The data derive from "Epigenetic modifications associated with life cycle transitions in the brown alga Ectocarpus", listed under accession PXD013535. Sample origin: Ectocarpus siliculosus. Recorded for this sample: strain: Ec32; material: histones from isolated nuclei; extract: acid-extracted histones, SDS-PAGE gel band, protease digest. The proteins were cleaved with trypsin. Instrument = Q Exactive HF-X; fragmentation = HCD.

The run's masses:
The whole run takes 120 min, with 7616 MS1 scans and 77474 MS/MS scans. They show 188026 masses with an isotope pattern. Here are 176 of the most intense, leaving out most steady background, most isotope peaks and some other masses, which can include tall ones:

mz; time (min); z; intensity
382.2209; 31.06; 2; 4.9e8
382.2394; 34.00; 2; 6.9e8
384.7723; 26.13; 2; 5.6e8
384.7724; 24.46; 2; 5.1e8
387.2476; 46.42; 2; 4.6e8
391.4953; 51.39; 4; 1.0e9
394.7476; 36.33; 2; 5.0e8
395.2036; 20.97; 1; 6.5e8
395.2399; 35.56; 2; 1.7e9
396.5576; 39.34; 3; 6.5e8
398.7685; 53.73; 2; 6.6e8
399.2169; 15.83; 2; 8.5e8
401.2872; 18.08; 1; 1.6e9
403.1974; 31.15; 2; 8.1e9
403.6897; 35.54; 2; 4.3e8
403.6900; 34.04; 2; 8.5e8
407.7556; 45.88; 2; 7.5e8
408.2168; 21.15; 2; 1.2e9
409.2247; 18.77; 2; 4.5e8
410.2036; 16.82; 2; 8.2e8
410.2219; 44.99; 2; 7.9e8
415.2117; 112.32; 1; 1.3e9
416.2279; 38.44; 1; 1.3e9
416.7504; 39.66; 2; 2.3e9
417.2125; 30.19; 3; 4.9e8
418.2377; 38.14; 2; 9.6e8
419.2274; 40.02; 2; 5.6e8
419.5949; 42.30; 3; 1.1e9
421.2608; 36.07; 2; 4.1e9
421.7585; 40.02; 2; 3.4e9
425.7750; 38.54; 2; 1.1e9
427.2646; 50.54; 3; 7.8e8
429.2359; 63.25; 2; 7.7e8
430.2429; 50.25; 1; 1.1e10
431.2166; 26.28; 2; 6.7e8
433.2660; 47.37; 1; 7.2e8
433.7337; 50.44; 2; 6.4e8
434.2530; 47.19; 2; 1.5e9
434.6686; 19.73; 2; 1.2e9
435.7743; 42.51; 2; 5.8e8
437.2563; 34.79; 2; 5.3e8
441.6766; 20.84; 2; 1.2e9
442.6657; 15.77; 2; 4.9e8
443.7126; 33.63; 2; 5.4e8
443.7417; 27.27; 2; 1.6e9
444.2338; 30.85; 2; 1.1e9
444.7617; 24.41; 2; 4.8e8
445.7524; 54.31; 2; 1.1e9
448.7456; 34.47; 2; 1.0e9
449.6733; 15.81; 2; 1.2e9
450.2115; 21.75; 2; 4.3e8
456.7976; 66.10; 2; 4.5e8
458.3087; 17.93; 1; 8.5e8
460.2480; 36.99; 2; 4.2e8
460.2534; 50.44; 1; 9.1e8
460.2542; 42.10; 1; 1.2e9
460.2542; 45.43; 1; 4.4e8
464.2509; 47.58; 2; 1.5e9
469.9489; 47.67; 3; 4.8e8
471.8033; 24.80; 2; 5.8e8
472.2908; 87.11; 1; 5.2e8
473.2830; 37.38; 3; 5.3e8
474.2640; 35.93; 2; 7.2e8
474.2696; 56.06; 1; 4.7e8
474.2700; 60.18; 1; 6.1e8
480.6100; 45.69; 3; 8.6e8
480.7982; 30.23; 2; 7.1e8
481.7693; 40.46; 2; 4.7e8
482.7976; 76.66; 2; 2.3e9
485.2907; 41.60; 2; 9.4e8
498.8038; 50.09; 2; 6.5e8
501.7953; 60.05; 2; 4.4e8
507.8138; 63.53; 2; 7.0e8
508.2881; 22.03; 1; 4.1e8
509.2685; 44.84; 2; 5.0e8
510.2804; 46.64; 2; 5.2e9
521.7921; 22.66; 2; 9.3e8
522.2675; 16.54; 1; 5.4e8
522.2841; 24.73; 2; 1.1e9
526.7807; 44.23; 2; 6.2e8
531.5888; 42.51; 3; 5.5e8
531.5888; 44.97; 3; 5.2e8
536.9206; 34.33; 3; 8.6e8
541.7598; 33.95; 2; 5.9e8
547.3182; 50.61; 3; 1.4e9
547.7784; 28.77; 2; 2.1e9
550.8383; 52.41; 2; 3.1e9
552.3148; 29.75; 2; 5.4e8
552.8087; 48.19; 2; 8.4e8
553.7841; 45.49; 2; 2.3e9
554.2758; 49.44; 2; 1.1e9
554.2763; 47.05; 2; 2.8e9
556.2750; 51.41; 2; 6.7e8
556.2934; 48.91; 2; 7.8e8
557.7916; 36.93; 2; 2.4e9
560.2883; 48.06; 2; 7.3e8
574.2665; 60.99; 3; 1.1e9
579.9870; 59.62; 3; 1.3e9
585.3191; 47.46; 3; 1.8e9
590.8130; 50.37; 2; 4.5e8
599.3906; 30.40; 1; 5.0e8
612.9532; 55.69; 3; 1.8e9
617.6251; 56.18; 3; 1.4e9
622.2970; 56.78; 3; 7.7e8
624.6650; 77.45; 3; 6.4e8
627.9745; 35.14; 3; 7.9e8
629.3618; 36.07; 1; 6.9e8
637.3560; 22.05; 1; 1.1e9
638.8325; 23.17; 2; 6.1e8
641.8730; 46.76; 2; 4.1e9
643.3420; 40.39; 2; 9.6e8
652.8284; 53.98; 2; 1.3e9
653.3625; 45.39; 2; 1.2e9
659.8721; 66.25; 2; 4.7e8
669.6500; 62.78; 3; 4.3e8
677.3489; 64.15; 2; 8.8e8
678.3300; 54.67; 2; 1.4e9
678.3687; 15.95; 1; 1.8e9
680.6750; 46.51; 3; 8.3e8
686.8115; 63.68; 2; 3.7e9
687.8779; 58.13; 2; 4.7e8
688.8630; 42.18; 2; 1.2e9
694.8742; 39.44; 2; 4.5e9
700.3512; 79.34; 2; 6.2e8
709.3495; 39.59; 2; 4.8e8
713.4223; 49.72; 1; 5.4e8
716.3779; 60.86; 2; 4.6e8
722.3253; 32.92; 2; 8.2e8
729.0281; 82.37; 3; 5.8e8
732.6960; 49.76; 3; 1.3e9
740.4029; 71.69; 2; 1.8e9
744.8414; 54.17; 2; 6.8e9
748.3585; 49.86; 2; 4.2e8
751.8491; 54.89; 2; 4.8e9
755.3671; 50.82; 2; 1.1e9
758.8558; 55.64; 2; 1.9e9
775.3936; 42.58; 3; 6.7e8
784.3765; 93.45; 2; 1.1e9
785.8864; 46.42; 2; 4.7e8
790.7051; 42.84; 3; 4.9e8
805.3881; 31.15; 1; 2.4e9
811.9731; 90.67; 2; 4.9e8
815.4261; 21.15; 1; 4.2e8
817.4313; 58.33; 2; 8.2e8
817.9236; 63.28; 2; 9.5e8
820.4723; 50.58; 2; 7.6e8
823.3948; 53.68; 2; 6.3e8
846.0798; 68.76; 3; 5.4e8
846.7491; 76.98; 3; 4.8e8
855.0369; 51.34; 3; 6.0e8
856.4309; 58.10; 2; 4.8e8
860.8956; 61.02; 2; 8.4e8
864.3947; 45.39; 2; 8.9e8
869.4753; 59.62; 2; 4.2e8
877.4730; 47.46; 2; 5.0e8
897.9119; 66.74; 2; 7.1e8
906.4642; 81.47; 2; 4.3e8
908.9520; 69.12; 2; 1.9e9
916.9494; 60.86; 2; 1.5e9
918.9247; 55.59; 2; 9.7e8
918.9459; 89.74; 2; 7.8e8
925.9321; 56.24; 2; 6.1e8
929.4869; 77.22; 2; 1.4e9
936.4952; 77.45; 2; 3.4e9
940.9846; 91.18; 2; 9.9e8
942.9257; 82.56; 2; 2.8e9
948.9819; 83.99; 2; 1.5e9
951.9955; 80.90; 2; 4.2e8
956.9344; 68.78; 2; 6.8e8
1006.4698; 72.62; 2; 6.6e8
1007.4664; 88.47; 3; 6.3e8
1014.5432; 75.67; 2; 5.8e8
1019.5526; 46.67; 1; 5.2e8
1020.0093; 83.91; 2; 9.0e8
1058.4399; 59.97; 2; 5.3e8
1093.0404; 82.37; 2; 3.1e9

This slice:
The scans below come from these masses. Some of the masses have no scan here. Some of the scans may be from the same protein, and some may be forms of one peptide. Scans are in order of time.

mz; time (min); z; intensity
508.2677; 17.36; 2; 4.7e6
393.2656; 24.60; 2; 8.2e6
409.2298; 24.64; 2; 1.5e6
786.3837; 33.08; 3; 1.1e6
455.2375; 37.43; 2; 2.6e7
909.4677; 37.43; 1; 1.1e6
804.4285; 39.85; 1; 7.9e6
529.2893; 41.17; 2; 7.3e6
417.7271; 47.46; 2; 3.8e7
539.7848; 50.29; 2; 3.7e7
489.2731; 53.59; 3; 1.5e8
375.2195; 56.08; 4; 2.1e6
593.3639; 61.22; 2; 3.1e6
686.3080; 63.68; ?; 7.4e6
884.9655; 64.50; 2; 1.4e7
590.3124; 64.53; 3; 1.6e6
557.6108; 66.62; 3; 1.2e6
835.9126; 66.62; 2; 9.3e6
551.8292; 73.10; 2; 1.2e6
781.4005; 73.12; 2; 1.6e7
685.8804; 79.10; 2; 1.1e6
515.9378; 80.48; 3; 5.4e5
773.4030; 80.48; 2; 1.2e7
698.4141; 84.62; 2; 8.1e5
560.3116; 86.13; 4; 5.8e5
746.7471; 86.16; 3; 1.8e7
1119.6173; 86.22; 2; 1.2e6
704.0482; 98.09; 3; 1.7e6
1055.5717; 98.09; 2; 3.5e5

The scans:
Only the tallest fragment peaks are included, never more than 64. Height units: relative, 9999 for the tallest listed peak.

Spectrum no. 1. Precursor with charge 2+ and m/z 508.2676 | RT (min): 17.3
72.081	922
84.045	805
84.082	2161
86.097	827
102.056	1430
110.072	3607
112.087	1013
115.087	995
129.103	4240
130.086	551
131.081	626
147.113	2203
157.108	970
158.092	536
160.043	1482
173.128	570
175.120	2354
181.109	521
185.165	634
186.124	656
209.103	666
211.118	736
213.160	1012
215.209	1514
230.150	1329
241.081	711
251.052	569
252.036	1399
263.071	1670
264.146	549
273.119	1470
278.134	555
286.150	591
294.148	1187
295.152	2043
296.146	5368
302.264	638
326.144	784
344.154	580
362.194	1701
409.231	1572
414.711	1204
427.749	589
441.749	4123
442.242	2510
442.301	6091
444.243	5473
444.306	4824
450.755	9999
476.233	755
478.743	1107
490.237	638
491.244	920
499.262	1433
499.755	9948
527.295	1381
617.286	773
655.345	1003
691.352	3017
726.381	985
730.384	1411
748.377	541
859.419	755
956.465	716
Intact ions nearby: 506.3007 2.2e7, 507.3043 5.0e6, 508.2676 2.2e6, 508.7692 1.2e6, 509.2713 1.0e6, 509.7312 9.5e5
Peak labels: 175.120 (y1+ +R), 730.384 (y6+), 859.419 (y7+ +E), 286.150 (b2+ +RE), 527.295 (b4+ +LQ), 264.146 (b4++), 655.345 (b5+ +Q), 157.108 (y1-H2O+), 158.092 (y1-NH3+), 344.154 (y3-NH3+), 499.262 (precursor-H2O++), 499.755 (precursor-NH3++), 84.045 (E-H2O immonium), 86.097 (L/I immonium), 102.056 (E immonium), 112.087 (R-NH3 immonium)
Candidate: RELQQEGR - 0.70

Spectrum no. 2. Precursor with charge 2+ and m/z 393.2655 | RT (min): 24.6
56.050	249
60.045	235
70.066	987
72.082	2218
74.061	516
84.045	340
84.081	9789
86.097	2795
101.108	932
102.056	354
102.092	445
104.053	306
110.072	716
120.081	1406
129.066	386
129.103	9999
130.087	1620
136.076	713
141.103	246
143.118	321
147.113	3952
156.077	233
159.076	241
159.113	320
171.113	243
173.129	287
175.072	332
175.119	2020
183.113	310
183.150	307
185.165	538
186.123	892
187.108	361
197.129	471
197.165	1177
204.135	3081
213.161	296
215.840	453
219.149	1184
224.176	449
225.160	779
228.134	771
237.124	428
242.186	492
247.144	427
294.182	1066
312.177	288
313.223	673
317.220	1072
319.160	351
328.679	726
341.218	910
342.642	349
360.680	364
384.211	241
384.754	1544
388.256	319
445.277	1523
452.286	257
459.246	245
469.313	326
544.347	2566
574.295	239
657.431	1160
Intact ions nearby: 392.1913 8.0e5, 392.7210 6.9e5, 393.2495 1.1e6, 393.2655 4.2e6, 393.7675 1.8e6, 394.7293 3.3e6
Peak labels: 147.113 (y1+ +K), 204.135 (y2+ +G), 317.220 (y3+ +I), 388.256 (y4+ +A), 445.277 (y5+ +G), 544.347 (y6+ +V), 657.431 (y7+ +L), 242.186 (b2+ +KL), 469.313 (b5+ +VGA), 129.103 (y1-H2O+), 130.087 (y1-NH3+), 186.123 (y2-H2O+), 187.108 (y2-NH3+), 224.176 (b2-H2O+), 225.160 (b2-NH3+), 452.286 (b5-NH3+), 101.108 (a1+), 384.754 (precursor-NH3++), 228.134 (int(VGA)), 341.218 (int(LVGA)), 72.082 (V immonium), 84.081 (K-NH3 immonium), 86.097 (L/I immonium)
Candidate: KLVGAIGK - 0.99

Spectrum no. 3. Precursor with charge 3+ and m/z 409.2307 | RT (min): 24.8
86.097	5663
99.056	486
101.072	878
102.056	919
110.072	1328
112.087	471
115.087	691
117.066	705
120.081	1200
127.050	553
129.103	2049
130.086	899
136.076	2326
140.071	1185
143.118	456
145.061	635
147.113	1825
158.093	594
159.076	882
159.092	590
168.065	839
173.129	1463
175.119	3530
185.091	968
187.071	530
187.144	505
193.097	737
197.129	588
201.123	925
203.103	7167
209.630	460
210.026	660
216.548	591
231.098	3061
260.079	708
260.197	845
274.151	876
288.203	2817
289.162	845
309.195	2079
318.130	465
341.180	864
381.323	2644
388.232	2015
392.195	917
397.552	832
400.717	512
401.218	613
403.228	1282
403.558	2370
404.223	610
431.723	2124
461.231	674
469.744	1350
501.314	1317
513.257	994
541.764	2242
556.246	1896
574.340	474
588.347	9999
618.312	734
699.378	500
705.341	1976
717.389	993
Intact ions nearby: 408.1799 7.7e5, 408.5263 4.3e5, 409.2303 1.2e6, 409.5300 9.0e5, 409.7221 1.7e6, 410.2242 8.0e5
Peak labels: 175.119 (y1+ +R), 288.203 (y2+ +L), 403.228 (y3+ +D), 309.195 (y7+++), 469.744 (b8++), 461.231 (b8-NH3++), 101.072 (a1+), 158.093 (a2+), 403.558 (precursor-NH3+++), 86.097 (L/I immonium), 112.087 (R-NH3 immonium)
Candidate: QGDIRRPDLR - 0.35

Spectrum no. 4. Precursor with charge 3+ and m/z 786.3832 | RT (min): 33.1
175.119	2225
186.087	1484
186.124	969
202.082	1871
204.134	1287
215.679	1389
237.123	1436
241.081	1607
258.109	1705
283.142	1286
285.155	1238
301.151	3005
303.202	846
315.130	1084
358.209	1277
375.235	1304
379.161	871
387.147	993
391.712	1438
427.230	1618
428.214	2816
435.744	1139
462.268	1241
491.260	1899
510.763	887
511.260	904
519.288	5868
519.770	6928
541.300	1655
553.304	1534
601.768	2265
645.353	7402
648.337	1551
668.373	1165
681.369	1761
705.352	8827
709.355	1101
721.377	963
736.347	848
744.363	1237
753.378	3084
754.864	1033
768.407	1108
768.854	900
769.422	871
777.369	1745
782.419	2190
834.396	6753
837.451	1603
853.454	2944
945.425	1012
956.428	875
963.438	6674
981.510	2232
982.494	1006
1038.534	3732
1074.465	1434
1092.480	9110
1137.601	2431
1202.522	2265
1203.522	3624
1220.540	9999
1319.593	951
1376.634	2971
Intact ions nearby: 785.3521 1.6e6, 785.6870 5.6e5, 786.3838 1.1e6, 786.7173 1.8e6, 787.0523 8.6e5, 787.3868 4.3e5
Peak labels: 175.119 (y1+ +R), 375.235 (y3+ +SL), 462.268 (y4+ +S), 519.288 (y5+ +G), 648.337 (y6+ +E), 705.352 (y7+ +G), 834.396 (y8+ +E), 963.438 (y9+ +E), 1092.480 (y10+ +E), 1220.540 (y11+ +Q), 1376.634 (y13+ +GV), 202.082 (b2+ +NS), 301.151 (b3+ +V), 668.373 (b7+), 782.419 (b9+ +GG), 391.712 (b9++), 853.454 (b10+ +A), 427.230 (b10++), 981.510 (b11+ +Q), 491.260 (b11++), 1038.534 (b12+ +G), 519.770 (b12++), 1137.601 (b13+ +V), 358.209 (y3-NH3+), 945.425 (y9-H2O+), 1074.465 (y10-H2O+), 1202.522 (y11-H2O+), 1203.522 (y11-NH3+), 601.768 (y11-H2O++), 283.142 (b3-H2O+), 510.763 (b12-H2O++), 511.260 (b12-NH3++), 753.378 (b16-H2O++), 186.087 (int(QG)), 258.109 (int(QE)), 285.155 (int(QGV))
Candidate: NSVKPAAGGAQGVQEEEGEGSSLR - 0.99

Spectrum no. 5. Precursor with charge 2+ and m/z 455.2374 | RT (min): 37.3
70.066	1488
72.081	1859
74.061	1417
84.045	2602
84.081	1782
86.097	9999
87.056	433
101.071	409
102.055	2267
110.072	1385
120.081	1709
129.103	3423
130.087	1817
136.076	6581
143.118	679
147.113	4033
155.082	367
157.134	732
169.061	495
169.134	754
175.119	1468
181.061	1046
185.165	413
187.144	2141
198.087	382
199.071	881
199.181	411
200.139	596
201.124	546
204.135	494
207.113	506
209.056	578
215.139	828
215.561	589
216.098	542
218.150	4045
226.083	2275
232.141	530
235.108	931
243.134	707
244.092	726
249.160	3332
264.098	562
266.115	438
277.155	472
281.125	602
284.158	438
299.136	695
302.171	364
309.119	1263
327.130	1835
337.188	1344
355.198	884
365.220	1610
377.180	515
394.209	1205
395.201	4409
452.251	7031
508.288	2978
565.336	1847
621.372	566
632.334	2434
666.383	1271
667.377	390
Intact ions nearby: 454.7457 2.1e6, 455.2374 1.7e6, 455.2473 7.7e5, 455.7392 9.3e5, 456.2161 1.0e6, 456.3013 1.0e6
Peak labels: 147.113 (y1+ +K), 218.150 (y2+ +A), 365.220 (y3+ +F), 452.251 (y4+ +S), 565.336 (y5+ +L), 666.383 (y6+ +T), 244.092 (b2+ +EN), 129.103 (y1-H2O+), 130.087 (y1-NH3+), 200.139 (y2-H2O+), 201.124 (y2-NH3+), 226.083 (b2-H2O+), 327.130 (b3-H2O+), 102.055 (a1+), 216.098 (a2+), 187.144 (int(TL-CO)), 207.113 (int(SF-CO)), 215.139 (int(TL)), 235.108 (int(SF)), 302.171 (int(TLS)), 74.061 (T immonium), 84.045 (E-H2O immonium), 84.081 (K-NH3 immonium), 86.097 (L/I immonium), 87.056 (N immonium), 120.081 (F immonium)
Candidate: ENTLSFAK - 0.98

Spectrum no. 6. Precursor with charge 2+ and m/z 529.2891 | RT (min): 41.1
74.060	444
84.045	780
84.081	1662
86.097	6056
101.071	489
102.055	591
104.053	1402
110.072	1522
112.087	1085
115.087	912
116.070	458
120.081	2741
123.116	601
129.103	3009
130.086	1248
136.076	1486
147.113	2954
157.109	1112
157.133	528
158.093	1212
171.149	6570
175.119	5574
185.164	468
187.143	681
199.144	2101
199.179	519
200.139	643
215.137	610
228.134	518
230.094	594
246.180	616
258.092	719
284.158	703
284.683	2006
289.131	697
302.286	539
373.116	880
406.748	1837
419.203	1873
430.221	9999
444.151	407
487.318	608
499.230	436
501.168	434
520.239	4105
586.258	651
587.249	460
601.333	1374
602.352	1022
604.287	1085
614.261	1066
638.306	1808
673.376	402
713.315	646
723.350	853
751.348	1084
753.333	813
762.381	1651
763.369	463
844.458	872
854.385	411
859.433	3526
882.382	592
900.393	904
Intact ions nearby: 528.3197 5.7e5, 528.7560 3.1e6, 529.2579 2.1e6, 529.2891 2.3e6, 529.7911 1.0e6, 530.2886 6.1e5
Peak labels: 147.113 (y1+ +K), 246.180 (y2+ +V), 602.352 (y6+), 762.381 (y7+ +C(+57.02)), 859.433 (y8+ +P), 430.221 (y8++), 199.144 (b2+ +VV), 129.103 (y1-H2O+), 130.086 (y1-NH3+), 171.149 (a2+), 373.116 (int(PC(+57.02)D)), 444.151 (int(PC(+57.02)DA)), 614.261 (int(PC(+57.02)DAGL)), 84.081 (K-NH3 immonium), 86.097 (L/I immonium)
Candidate: VVPC(+57.02)DAGLVK - 0.99
Probable second peptide in the scan: RFDANFMR (2+, m/z 528.76): 175.119 (y1+), 419.203 (b3+), 604.287 (b5+), 638.306 (y5+), 751.348 (b6+), 753.333 (y6+)

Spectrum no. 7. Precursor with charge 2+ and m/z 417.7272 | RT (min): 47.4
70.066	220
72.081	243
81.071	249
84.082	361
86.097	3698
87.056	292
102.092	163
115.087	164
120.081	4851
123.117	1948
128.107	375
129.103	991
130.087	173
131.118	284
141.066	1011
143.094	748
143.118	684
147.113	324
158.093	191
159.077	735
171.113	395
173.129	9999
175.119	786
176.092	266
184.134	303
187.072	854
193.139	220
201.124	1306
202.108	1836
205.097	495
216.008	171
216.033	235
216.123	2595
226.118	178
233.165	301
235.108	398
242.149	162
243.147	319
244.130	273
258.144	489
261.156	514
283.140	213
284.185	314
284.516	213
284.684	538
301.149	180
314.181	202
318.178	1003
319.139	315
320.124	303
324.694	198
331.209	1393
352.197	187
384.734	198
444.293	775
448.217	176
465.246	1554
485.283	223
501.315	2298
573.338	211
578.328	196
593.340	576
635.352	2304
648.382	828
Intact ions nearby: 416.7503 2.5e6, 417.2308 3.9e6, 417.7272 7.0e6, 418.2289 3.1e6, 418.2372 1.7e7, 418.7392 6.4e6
Peak labels: 175.119 (y1+ +R), 331.209 (y3+ +GV), 444.293 (y4+ +I), 501.315 (y5+ +G), 648.382 (y6+ +F), 324.694 (y6++), 187.072 (b2+ +AD), 158.093 (y1-NH3+), 314.181 (y3-NH3+), 159.077 (a2+), 320.124 (int(DFG)), 72.081 (V immonium), 86.097 (L/I immonium), 120.081 (F immonium)
Candidate: ADFGIGVR - 0.80
Probable second peptide in the scan: SIGIFGNK (2+, m/z 418.24): 147.113 (y1+), 201.124 (b2+), 258.144 (b3+), 261.156 (y2+), 318.178 (y3+), 465.246 (y4+), 578.328 (y5+), 635.352 (y6+)

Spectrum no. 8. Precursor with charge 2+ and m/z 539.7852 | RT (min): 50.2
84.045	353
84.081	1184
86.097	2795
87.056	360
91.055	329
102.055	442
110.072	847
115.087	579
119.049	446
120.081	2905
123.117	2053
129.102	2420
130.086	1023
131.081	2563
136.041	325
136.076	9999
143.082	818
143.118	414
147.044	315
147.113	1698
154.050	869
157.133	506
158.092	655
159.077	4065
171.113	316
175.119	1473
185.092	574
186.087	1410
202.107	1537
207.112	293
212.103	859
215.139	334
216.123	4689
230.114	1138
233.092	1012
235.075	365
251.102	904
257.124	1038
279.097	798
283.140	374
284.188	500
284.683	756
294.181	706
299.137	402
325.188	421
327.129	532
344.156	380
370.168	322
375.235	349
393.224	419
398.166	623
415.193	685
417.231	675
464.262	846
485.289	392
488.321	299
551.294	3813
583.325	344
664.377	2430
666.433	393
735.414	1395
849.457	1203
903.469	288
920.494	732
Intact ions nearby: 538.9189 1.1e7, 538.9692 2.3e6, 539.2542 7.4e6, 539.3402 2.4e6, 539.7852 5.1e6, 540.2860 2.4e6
Peak labels: 175.119 (y1+ +R), 393.224 (y3+ +AF), 464.262 (y4+ +A), 551.294 (y5+ +S), 664.377 (y6+ +L), 735.414 (y7+ +A), 849.457 (y8+ +N), 920.494 (y9+ +A), 159.077 (b2+ +SA), 230.114 (b3+ +A), 344.156 (b4+ +N), 415.193 (b5+ +A), 158.092 (y1-NH3+), 903.469 (y9-NH3+), 212.103 (b3-H2O+), 327.129 (b4-NH3+), 398.166 (b5-NH3+), 131.081 (a2+), 115.087 (int(AA-CO)), 143.082 (int(AA)), 186.087 (int(AN)), 257.124 (int(AAN)), 86.097 (L/I immonium), 87.056 (N immonium), 120.081 (F immonium)
Candidate: SAANALSAAFR - 0.99

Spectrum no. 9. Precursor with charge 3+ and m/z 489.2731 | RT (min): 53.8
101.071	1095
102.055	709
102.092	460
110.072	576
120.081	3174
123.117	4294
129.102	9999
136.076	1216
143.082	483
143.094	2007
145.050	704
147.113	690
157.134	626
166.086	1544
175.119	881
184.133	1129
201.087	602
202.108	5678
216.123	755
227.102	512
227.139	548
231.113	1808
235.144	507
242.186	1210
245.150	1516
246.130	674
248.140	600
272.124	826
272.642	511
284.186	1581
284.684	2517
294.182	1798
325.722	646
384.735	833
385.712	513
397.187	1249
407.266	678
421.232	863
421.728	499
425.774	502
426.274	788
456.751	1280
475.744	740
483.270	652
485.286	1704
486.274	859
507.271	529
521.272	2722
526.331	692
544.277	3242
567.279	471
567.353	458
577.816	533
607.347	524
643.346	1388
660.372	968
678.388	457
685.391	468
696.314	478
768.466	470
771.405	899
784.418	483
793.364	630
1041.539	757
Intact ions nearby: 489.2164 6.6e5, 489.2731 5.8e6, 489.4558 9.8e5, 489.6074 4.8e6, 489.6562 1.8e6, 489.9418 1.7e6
Peak labels: 147.113 (y1+ +K), 294.182 (y2+ +F), 407.266 (y3+ +I), 129.102 (y1-H2O+), 284.684 (b5-H2O++), 456.751 (b8-H2O++), 1041.539 (b9-H2O+), 521.272 (b9-H2O++), 577.816 (b10-H2O++), 483.270 (precursor-H2O+++), 101.071 (Q immonium), 102.055 (E immonium), 120.081 (F immonium)
Candidate: KSRTLTQDEIFK - 0.35

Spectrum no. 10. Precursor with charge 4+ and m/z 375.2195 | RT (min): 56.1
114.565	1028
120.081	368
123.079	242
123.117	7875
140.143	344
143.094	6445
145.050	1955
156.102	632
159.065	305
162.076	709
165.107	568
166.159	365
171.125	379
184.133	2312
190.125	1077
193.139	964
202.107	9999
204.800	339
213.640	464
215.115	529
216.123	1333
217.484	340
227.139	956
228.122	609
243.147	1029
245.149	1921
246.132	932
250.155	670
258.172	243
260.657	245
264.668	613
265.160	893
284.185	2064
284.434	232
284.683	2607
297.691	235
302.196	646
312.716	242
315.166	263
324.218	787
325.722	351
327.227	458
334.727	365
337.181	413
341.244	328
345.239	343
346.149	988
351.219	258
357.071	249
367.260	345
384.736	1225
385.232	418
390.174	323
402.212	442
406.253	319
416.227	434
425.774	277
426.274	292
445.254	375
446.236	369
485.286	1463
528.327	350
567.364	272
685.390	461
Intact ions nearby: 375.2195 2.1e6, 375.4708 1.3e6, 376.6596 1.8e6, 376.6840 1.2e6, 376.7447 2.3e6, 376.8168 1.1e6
Peak labels: none
Candidate: none found

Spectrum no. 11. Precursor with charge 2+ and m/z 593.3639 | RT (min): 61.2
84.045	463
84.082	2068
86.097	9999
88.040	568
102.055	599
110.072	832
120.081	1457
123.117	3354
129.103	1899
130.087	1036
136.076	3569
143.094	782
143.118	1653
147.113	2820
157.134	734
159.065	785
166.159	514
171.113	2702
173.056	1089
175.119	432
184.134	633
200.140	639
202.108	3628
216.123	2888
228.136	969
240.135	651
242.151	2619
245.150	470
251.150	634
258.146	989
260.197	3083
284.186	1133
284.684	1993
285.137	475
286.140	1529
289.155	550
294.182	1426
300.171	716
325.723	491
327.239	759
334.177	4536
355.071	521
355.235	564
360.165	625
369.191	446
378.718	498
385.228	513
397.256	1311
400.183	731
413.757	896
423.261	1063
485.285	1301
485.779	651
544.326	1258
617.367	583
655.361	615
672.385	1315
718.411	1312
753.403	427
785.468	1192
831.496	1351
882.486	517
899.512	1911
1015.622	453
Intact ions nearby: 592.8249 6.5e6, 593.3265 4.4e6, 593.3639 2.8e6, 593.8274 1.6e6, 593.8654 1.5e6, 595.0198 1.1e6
Peak labels: 147.113 (y1+ +K), 617.367 (y7+), 718.411 (y8+ +T), 831.496 (y9+ +L), 1015.622 (y11+ +AI), 171.113 (b2+ +VA), 242.151 (b3+ +A), 355.235 (b4+ +I), 129.103 (y1-H2O+), 130.087 (y1-NH3+), 143.118 (a2+), 327.239 (a4+), 84.082 (K-NH3 immonium), 86.097 (L/I immonium)
Candidate: VAAILTAAGLASK - 0.99
Probable second peptide in the scan: DGLNLQFHLK (2+, m/z 592.82): 173.056 (b2+), 260.197 (y2+), 286.140 (b3+), 397.256 (y3+), 400.183 (b4+), 544.326 (y4+), 672.385 (y5+), 785.468 (y6+), 899.512 (y7+)

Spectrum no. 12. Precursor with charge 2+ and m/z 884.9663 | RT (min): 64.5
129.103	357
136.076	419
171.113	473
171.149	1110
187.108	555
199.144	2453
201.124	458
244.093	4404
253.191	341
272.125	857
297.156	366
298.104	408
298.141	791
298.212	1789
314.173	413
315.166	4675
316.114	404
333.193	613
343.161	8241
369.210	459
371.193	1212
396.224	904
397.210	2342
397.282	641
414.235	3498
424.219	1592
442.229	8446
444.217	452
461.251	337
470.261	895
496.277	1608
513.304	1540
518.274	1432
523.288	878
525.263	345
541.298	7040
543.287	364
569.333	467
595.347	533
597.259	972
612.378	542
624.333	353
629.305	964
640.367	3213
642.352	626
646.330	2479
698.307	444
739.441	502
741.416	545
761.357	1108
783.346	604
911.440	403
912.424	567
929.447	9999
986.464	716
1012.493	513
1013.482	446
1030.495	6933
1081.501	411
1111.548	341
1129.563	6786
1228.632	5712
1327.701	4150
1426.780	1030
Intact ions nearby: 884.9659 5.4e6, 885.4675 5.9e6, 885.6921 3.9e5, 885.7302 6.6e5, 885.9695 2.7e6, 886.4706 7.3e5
Peak labels: 333.193 (y2+ +WK), 461.251 (y3+ +Q), 518.274 (y4+ +G), 646.330 (y5+ +Q), 761.357 (y6+ +D), 929.447 (y8+ +PA), 1030.495 (y9+ +T), 1129.563 (y10+ +V), 1228.632 (y11+ +V), 1327.701 (y12+ +V), 1426.780 (y13+ +V), 244.093 (b3+ +AGD), 343.161 (b4+ +V), 442.229 (b5+ +V), 541.298 (b6+ +V), 640.367 (b7+ +V), 739.441 (b8+ +V), 129.103 (y1-H2O+), 629.305 (y5-NH3+), 911.440 (y8-H2O+), 912.424 (y8-NH3+), 1012.493 (y9-H2O+), 1111.548 (y10-H2O+), 424.219 (b5-H2O+), 523.288 (b6-H2O+), 315.166 (a4+), 414.235 (a5+), 513.304 (a6+), 171.149 (int(VV-CO)), 199.144 (int(VV)), 201.124 (int(VT)), 272.125 (int(GDV)), 298.212 (int(VVV)), 314.173 (int(DVV)), 371.193 (int(GDVV)), 397.282 (int(VVVV)), 597.259 (int(PADQGQ))
Candidate: AGDVVVVVTPADQGQWK - 0.99

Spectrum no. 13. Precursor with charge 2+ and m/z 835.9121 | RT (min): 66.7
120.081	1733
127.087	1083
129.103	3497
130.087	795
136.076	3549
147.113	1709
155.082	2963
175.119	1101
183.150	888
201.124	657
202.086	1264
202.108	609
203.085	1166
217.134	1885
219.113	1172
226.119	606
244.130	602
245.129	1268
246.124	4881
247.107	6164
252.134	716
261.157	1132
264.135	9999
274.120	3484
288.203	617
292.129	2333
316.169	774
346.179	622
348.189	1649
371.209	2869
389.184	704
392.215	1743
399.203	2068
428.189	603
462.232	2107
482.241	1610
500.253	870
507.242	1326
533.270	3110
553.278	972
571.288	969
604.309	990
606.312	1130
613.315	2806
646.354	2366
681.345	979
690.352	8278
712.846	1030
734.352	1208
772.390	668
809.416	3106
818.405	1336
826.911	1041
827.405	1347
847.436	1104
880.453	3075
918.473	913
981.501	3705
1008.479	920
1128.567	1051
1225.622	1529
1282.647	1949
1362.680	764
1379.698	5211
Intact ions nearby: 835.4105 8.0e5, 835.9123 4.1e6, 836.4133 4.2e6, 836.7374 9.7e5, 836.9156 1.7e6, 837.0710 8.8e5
Peak labels: 147.113 (y1+ +K), 261.157 (y2+ +N), 348.189 (y3+ +S), 462.232 (y4+ +N), 533.270 (y5+ +A), 646.354 (y6+ +L), 809.416 (y7+ +Y), 880.453 (y8+ +A), 981.501 (y9+ +T), 1128.567 (y10+ +F), 1225.622 (y11+ +P), 613.315 (y11++), 1282.647 (y12+ +G), 1379.698 (y13+ +P), 690.352 (y13++), 292.129 (b2+ +QY), 389.184 (b3+ +P), 129.103 (y1-H2O+), 130.087 (y1-NH3+), 244.130 (y2-NH3+), 604.309 (y11-H2O++), 1362.680 (y13-NH3+), 681.345 (y13-H2O++), 274.120 (b2-H2O+), 264.135 (a2+), 826.911 (precursor-H2O++), 827.405 (precursor-NH3++), 127.087 (int(PG-CO)), 155.082 (int(PG)), 217.134 (int(PF-CO)), 245.129 (int(PF)), 252.134 (int(PGP)), 346.179 (int(PFT)), 399.203 (int(PGPF)), 500.253 (int(PGPFT)), 571.288 (int(PGPFTA)), 120.081 (F immonium), 136.076 (Y immonium)
Candidate: QYPGPFTAYLANSNK - 0.99

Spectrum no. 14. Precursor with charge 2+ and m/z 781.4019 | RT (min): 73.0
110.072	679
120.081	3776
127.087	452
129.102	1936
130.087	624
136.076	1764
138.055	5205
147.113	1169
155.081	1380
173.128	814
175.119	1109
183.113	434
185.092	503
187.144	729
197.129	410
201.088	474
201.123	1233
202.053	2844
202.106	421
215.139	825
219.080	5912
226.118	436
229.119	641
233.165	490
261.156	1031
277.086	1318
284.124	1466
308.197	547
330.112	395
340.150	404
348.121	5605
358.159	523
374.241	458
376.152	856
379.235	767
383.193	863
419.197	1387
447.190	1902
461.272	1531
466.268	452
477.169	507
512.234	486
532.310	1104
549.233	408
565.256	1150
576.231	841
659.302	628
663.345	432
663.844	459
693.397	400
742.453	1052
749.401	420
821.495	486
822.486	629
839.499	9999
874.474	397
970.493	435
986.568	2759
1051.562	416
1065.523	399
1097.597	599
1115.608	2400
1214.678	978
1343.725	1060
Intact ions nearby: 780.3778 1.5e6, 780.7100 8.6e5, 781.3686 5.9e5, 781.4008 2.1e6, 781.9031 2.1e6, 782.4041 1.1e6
Peak labels: 147.113 (y1+ +K), 261.156 (y2+ +N), 374.241 (y3+ +L), 461.272 (y4+ +S), 532.310 (y5+ +A), 742.453 (y7+ +PL), 839.499 (y8+ +P), 986.568 (y9+ +F), 1115.608 (y10+ +E), 1214.678 (y11+ +V), 1343.725 (y12+ +E), 219.080 (b2+ +AM(+15.99)), 348.121 (b3+ +E), 447.190 (b4+ +V), 576.231 (b5+ +E), 129.102 (y1-H2O+), 130.087 (y1-NH3+), 821.495 (y8-H2O+), 1097.597 (y10-H2O+), 663.844 (y12-NH3++), 155.081 (b2-CH4SO+), 284.124 (b3-CH4SO+), 330.112 (b3-H2O+), 383.193 (b4-CH4SO+), 512.234 (b5-CH4SO+), 659.302 (b6-CH4SO+), 419.197 (a4+), 749.401 (precursor-CH4SO++), 173.128 (int(SL-CO)), 183.113 (int(SL-H2O)), 201.123 (int(SL)), 229.119 (int(EV)), 277.086 (int(M(+15.99)E)), 308.197 (int(PPL)), 340.150 (int(EVE-H2O)), 358.159 (int(EVE)), 376.152 (int(M(+15.99)EV)), 379.235 (int(PPLA)), 466.268 (int(PPLAS)), 120.081 (F immonium)
Candidate: AM(+15.99)EVEFPPLASLNK - 0.99

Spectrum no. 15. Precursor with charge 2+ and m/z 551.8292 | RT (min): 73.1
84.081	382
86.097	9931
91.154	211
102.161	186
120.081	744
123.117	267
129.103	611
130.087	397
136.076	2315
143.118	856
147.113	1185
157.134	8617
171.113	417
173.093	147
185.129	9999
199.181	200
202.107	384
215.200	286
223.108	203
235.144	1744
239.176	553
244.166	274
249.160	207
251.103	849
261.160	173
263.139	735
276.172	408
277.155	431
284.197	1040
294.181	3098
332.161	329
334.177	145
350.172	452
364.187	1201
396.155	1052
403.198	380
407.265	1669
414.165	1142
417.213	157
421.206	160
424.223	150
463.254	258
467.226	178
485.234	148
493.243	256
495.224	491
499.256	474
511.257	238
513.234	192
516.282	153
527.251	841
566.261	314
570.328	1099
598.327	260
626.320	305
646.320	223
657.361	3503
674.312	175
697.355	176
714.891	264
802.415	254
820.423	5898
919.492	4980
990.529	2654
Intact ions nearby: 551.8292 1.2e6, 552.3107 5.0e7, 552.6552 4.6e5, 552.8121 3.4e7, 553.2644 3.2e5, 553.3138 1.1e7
Peak labels: none
Candidate: not identified
Several fragments fit a peptide of similar m/z: LAVYSYLFK (2+, m/z 552.31): 147.113 (y1+), 185.129 (b2+), 284.197 (b3+), 294.181 (y2+), 407.265 (y3+), 570.328 (y4+), 657.361 (y5+), 697.355 (b6+), 820.423 (y6+), 919.492 (y7+), 990.529 (y8+)

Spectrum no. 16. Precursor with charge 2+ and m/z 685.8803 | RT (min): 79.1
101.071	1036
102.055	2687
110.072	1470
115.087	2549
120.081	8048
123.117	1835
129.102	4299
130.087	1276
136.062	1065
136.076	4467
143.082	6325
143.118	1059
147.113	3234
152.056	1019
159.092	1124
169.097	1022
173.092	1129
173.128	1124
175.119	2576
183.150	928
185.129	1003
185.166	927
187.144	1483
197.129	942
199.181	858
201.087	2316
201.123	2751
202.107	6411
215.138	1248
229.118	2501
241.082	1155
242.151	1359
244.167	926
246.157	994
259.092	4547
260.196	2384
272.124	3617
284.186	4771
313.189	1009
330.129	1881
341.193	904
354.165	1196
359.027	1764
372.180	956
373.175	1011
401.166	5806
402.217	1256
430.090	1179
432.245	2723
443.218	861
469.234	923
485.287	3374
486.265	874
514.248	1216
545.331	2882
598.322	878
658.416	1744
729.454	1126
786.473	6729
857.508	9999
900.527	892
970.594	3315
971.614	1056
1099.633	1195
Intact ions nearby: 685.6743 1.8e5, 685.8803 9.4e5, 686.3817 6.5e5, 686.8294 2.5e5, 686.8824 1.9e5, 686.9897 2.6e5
Peak labels: 147.113 (y1+ +K), 260.196 (y2+ +L), 432.245 (y4+ +GD), 545.331 (y5+ +L), 658.416 (y6+ +I), 729.454 (y7+ +A), 786.473 (y8+ +G), 857.508 (y9+ +A), 970.594 (y10+ +I), 1099.633 (y11+ +E), 143.082 (b2+ +AA), 272.124 (b3+ +E), 401.166 (b4+ +E), 514.248 (b5+ +I), 129.102 (y1-H2O+), 130.087 (y1-NH3+), 115.087 (a2+), 373.175 (a4+), 242.151 (int(IAG)), 313.189 (int(IAGA)), 330.129 (int(AEE)), 102.055 (E immonium)
Candidate: AAEEIAGAILGDLK - 0.99

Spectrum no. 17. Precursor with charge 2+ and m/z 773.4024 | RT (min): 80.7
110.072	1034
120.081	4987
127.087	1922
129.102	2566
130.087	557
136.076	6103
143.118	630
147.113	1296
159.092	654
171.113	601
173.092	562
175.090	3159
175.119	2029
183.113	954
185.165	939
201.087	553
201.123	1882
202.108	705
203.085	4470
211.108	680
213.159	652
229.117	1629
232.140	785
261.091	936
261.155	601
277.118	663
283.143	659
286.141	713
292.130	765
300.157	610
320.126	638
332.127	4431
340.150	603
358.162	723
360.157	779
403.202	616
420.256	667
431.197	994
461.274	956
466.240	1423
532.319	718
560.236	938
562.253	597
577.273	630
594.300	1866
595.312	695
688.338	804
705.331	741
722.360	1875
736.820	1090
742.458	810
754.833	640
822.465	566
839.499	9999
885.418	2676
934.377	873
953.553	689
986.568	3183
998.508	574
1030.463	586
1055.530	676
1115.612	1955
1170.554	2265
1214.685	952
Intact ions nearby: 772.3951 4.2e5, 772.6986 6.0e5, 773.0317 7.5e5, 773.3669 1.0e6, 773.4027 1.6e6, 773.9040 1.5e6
Compared with scan 14, the neutral mass is about 16.00 Da lighter. Shared peaks include that scan's y2+, y4+, y5+, y7+, y8+, y9+, y10+ and y11+. Moved by the same mass: that scan's b2+ to 203.085, b3+ to 332.127, b4+ to 431.197, b5+ to 560.236.
Peak labels: 147.113 (y1+ +K), 261.155 (y2+ +N), 461.274 (y4+ +SL), 532.319 (y5+ +A), 742.458 (y7+ +PL), 839.499 (y8+ +P), 420.256 (y8++), 986.568 (y9+ +F), 1115.612 (y10+ +E), 1214.685 (y11+ +V), 203.085 (b2+ +AM), 332.127 (b3+ +E), 431.197 (b4+ +V), 560.236 (b5+ +E), 129.102 (y1-H2O+), 130.087 (y1-NH3+), 822.465 (y8-NH3+), 175.090 (a2+), 403.202 (a4+), 183.113 (int(SL-H2O)), 201.123 (int(SL)), 211.108 (int(EV-H2O)), 229.117 (int(EV)), 261.091 (int(ME)), 277.118 (int(EF)), 340.150 (int(EVE-H2O)), 358.162 (int(EVE)), 360.157 (int(MEV)), 120.081 (F immonium)
Candidate: AMEVEFPPLASLNK - 0.99

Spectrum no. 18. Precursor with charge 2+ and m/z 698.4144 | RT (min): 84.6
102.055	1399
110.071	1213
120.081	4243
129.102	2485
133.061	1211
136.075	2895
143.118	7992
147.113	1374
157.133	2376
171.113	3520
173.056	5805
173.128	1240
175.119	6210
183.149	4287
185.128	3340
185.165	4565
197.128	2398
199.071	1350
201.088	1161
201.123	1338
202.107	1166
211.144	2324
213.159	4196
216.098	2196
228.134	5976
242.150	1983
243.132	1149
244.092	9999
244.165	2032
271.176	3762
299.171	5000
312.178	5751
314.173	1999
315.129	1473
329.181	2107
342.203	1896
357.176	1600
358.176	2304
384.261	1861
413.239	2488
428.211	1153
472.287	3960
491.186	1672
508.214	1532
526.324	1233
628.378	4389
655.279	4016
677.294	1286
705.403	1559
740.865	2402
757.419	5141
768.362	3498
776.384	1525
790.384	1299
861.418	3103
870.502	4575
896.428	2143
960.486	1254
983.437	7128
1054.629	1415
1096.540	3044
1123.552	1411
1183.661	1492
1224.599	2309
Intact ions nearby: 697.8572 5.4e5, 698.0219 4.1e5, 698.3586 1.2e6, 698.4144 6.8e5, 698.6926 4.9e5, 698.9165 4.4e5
Peak labels: 175.119 (y1+ +R), 472.287 (y4+ +PSL), 628.378 (y6+ +GV), 757.419 (y7+ +E), 870.502 (y8+ +L), 1054.629 (y10+ +AL), 1183.661 (y11+ +E), 213.159 (b2+ +VL), 342.203 (b3+ +E), 413.239 (b4+ +A), 526.324 (b5+ +L), 271.176 (y2-NH3+), 185.165 (a2+), 314.173 (int(LEA)), 102.055 (E immonium)
Candidate: VLEALLEGVPSLR - 0.99

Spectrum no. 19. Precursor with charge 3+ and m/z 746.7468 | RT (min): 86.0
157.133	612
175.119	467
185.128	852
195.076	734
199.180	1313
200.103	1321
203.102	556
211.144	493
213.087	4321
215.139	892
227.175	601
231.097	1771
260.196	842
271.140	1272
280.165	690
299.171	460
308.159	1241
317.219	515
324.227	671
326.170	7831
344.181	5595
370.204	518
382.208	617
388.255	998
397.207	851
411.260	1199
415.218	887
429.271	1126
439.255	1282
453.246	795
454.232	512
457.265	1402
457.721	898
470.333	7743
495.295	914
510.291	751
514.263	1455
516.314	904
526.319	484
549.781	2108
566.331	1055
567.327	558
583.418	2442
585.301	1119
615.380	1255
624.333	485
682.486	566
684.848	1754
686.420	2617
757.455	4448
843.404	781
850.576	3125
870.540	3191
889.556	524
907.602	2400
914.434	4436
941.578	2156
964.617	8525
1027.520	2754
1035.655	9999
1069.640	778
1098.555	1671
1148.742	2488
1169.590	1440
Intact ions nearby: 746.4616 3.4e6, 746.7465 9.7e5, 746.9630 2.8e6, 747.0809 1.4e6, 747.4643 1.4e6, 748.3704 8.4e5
Peak labels: 260.196 (y2+ +LK), 317.219 (y3+ +G), 388.255 (y4+ +A), 516.314 (y5+ +Q), 615.380 (y6+ +V), 686.420 (y7+ +A), 757.455 (y8+ +A), 870.540 (y9+ +I), 941.578 (y10+ +A), 1069.640 (y11+ +Q), 843.404 (b8+), 914.434 (b9+ +A), 457.721 (b9++), 1027.520 (b10+ +I), 514.263 (b10++), 1098.555 (b11+ +A), 549.781 (b11++), 1169.590 (b12+ +A), 585.301 (b12++), 684.848 (b14++ +QA), 271.140 (int(AAQ)), 299.171 (int(AVQ))
Candidate: KGPPANYDAIAAQAIAAVQAGLK - 0.99
Probable second peptide in the scan: ETLIAGGPAVLPLLK (2+, m/z 746.46): 231.097 (b2+), 344.181 (b3+), 457.265 (b4+), 470.333 (y4+), 583.418 (y5+), 682.486 (y6+), 850.576 (y8+), 907.602 (y9+), 964.617 (y10+), 1035.655 (y11+), 1148.742 (y12+)

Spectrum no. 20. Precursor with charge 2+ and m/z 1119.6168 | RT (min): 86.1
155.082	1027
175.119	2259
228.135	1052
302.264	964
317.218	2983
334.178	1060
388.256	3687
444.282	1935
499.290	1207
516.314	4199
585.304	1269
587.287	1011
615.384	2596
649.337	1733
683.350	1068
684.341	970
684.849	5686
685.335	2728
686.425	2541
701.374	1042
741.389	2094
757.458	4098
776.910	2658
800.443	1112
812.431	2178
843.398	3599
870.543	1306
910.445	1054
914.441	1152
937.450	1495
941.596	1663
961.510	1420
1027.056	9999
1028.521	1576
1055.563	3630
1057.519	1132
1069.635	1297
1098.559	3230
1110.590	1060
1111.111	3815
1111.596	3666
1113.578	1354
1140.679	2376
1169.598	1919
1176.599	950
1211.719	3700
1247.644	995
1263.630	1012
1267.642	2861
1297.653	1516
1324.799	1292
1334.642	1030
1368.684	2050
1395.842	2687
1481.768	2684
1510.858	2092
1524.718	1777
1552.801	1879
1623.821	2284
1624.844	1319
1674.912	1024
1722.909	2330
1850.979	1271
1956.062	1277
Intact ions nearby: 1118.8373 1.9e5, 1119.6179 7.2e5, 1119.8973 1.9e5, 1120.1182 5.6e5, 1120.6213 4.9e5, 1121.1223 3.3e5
Same neutral mass as scan 19, in a different charge state and at about the same time. Shared peaks include scan 19's y3+, y4+, y5+, y6+, y7+, y8+, y9+ and y11+.
Peak labels: 317.218 (y3+ +GLK), 388.256 (y4+ +A), 516.314 (y5+ +Q), 615.384 (y6+ +V), 686.425 (y7+ +A), 757.458 (y8+ +A), 870.543 (y9+ +I), 1069.635 (y11+ +QA), 1140.679 (y12+ +A), 1211.719 (y13+ +A), 1324.799 (y14+ +I), 1395.842 (y15+ +A), 1510.858 (y16+ +D), 1956.062 (y20+), 1027.056 (y21++ +P), 1055.563 (y22++ +G), 843.398 (b8+), 914.441 (b9+ +A), 1098.559 (b11+ +IA), 1169.598 (b12+ +A), 585.304 (b12++), 1297.653 (b13+ +Q), 649.337 (b13++), 1368.684 (b14+ +A), 684.849 (b14++), 1481.768 (b15+ +I), 741.389 (b15++), 1552.801 (b16+ +A), 776.910 (b16++), 812.431 (b17++ +A), 1722.909 (b18+ +V), 1850.979 (b19+ +Q), 961.510 (b20++ +A), 499.290 (y5-NH3+), 1111.111 (precursor-NH3++), 155.082 (int(GP)), 228.135 (int(VQ))
Candidate: KGPPANYDAIAAQAIAAVQAGLK - 0.99

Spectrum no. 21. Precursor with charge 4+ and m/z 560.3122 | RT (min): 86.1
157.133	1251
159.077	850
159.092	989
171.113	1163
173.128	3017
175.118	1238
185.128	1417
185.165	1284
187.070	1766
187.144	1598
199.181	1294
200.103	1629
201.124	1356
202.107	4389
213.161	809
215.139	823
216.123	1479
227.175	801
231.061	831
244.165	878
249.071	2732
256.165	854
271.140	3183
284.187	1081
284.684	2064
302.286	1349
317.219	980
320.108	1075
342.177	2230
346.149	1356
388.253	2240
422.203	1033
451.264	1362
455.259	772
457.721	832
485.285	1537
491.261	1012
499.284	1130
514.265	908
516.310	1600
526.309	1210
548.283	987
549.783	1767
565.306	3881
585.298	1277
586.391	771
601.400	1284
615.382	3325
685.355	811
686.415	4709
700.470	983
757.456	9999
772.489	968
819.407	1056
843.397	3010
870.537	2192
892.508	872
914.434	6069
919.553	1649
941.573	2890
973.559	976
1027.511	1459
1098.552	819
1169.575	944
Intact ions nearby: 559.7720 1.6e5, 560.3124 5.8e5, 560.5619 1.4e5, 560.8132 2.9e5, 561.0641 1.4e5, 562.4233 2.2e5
The same neutral mass as scan 20, at another charge and at about the same time. Recurring here: scan 20's b12++, y3+, y4+, y5+, y6+, y7+, y8+ and y9+.
Peak labels: 317.219 (y3+ +GLK), 388.253 (y4+ +A), 516.310 (y5+ +Q), 615.382 (y6+ +V), 686.415 (y7+ +A), 757.456 (y8+ +A), 870.537 (y9+ +I), 941.573 (y10+ +A), 451.264 (b5+), 565.306 (b6+ +N), 843.397 (b8+ +YD), 422.203 (b8++), 914.434 (b9+ +A), 457.721 (b9++), 1027.511 (b10+ +I), 514.265 (b10++), 1098.552 (b11+ +A), 549.783 (b11++), 1169.575 (b12+ +A), 585.298 (b12++), 499.284 (y5-NH3+), 548.283 (b6-NH3+), 157.133 (int(AI-CO)), 159.077 (int(DA-CO)), 171.113 (int(AV)), 185.128 (int(AI)), 187.070 (int(DA)), 200.103 (int(AQ)), 256.165 (int(AIA)), 271.140 (int(AAQ)), 342.177 (int(AAQA))
Candidate: KGPPANYDAIAAQAIAAVQAGLK - 0.99

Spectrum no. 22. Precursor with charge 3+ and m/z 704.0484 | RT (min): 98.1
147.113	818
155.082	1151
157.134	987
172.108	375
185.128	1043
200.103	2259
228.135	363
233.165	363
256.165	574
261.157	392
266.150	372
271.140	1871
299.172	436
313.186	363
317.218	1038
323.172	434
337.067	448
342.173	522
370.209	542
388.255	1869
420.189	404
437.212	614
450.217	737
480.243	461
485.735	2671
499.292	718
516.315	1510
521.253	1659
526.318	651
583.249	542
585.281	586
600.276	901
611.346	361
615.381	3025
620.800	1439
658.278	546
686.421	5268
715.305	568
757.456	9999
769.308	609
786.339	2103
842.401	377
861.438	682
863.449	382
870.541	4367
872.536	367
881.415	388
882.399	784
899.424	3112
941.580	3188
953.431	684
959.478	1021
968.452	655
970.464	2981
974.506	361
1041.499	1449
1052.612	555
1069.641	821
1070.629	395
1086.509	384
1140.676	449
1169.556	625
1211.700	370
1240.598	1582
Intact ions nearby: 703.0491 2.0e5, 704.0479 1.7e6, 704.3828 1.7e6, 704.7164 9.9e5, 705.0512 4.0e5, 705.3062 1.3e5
Relative to scan 19, this peptide measures about 128.10 Da lighter. The peaks in common include scan 19's y4+, y5+, y6+, y7+, y8+, y9+, y10+ and y11+. Shifted by that mass: that scan's b8+ to 715.305 (b7+ here), b9+ to 786.339 (b8+ here), b10+ to 899.424 (b9+ here), b11+ to 970.464 (b10+ here), b12+ to 1041.499 (b11+ here).
Peak labels: 147.113 (y1+ +K), 317.218 (y3+ +GL), 388.255 (y4+ +A), 516.315 (y5+ +Q), 615.381 (y6+ +V), 686.421 (y7+ +A), 757.456 (y8+ +A), 870.541 (y9+ +I), 941.580 (y10+ +A), 1069.641 (y11+ +Q), 1140.676 (y12+ +A), 1211.700 (y13+ +A), 155.082 (b2+ +GP), 323.172 (b4+ +PA), 437.212 (b5+ +N), 600.276 (b6+ +Y), 715.305 (b7+ +D), 786.339 (b8+ +A), 899.424 (b9+ +I), 970.464 (b10+ +A), 1041.499 (b11+ +A), 1169.556 (b12+ +Q), 1240.598 (b13+ +A), 499.292 (y5-NH3+), 1052.612 (y11-NH3+), 420.189 (b5-NH3+), 583.249 (b6-NH3+), 769.308 (b8-NH3+), 881.415 (b9-H2O+), 882.399 (b9-NH3+), 953.431 (b10-NH3+), 157.134 (int(AI-CO)), 172.108 (int(AQ-CO)), 185.128 (int(AI)), 200.103 (int(AQ)), 228.135 (int(VQ)), 256.165 (int(AIA)), 266.150 (int(PPA)), 271.140 (int(AAQ)), 299.172 (int(AVQ)), 313.186 (int(QAI)), 370.209 (int(AAVQ))
Candidate: GPPANYDAIAAQAIAAVQAGLK - 0.98

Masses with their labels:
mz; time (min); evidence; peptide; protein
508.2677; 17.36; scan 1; RELQQEGR (uncertain); Rab-GAP TBC domain-containing protein (D7G646), if the peptide is right
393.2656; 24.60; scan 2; KLVGAIGK; DUF1995 domain-containing protein (D7G642)
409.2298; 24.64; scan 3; QGDIRRPDLR (only a guess); DUF1995 domain-containing protein (D7G642), if the peptide is right
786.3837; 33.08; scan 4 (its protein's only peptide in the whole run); NSVKPAAGGAQGVQEEEGEGSSLR; Atlastin (rests on one peptide)
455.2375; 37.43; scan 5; ENTLSFAK; DUF1995 domain-containing protein (D7G642)
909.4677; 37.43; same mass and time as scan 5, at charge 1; ENTLSFAK; DUF1995 domain-containing protein (D7G642)
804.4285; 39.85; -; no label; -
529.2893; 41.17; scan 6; VVPC(+57.02)DAGLVK; DUF1995 domain-containing protein (D7G642)
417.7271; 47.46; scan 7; ADFGIGVR (uncertain); DUF1995 domain-containing protein (D7G642), if the peptide is right
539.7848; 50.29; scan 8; SAANALSAAFR; DUF1995 domain-containing protein (D7G642)
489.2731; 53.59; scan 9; KSRTLTQDEIFK (only a guess); Rab-GAP TBC domain-containing protein (D7G646), if the peptide is right
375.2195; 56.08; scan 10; no label; -
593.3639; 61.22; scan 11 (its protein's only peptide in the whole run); VAAILTAAGLASK; TMEM205-like domain-containing protein (D8LRR6) (rests on one peptide)
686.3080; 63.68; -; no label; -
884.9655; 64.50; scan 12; AGDVVVVVTPADQGQWK; DUF1995 domain-containing protein (D7G642)
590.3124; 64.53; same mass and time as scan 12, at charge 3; AGDVVVVVTPADQGQWK; DUF1995 domain-containing protein (D7G642)
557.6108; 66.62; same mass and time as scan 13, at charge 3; QYPGPFTAYLANSNK; DUF1995 domain-containing protein (D7G642)
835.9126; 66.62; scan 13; QYPGPFTAYLANSNK; DUF1995 domain-containing protein (D7G642)
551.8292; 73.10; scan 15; no label; -
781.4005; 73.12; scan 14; AM(+15.99)EVEFPPLASLNK; DUF1995 domain-containing protein (D7G642)
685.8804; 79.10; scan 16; AAEEIAGAILGDLK; Peptidase M20 dimerisation domain-containing protein (D7FZ89)
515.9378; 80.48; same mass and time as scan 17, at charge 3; AMEVEFPPLASLNK; DUF1995 domain-containing protein (D7G642)
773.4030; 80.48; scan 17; AMEVEFPPLASLNK; DUF1995 domain-containing protein (D7G642)
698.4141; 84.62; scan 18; VLEALLEGVPSLR; Peptidase M20 dimerisation domain-containing protein (D7FZ89)
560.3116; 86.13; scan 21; KGPPANYDAIAAQAIAAVQAGLK; DUF1995 domain-containing protein (D7G642)
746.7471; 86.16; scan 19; KGPPANYDAIAAQAIAAVQAGLK; DUF1995 domain-containing protein (D7G642)
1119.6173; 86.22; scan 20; KGPPANYDAIAAQAIAAVQAGLK; DUF1995 domain-containing protein (D7G642)
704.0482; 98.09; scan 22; GPPANYDAIAAQAIAAVQAGLK; DUF1995 domain-containing protein (D7G642)
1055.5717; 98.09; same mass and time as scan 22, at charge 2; GPPANYDAIAAQAIAAVQAGLK; DUF1995 domain-containing protein (D7G642)

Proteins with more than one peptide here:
- Scans 2, 5, 6, 8, 12, 13, 14, 17, 19, 20, 21 and 22: 9 peptides of DUF1995 domain-containing protein (Esi_0071_0071, D7G642). These scans cover residues 74-96, 101-114, 128-143, 183-199, 242-266 and 277-287 of its 293 residues. Scans 3 and 7 may belong here too.
- Scans 16 and 18: 2 peptides of Peptidase M20 dimerisation domain-containing protein (Esi_0358_0007, D7FZ89). These scans cover residues 77-89 and 122-135 of its 348 residues.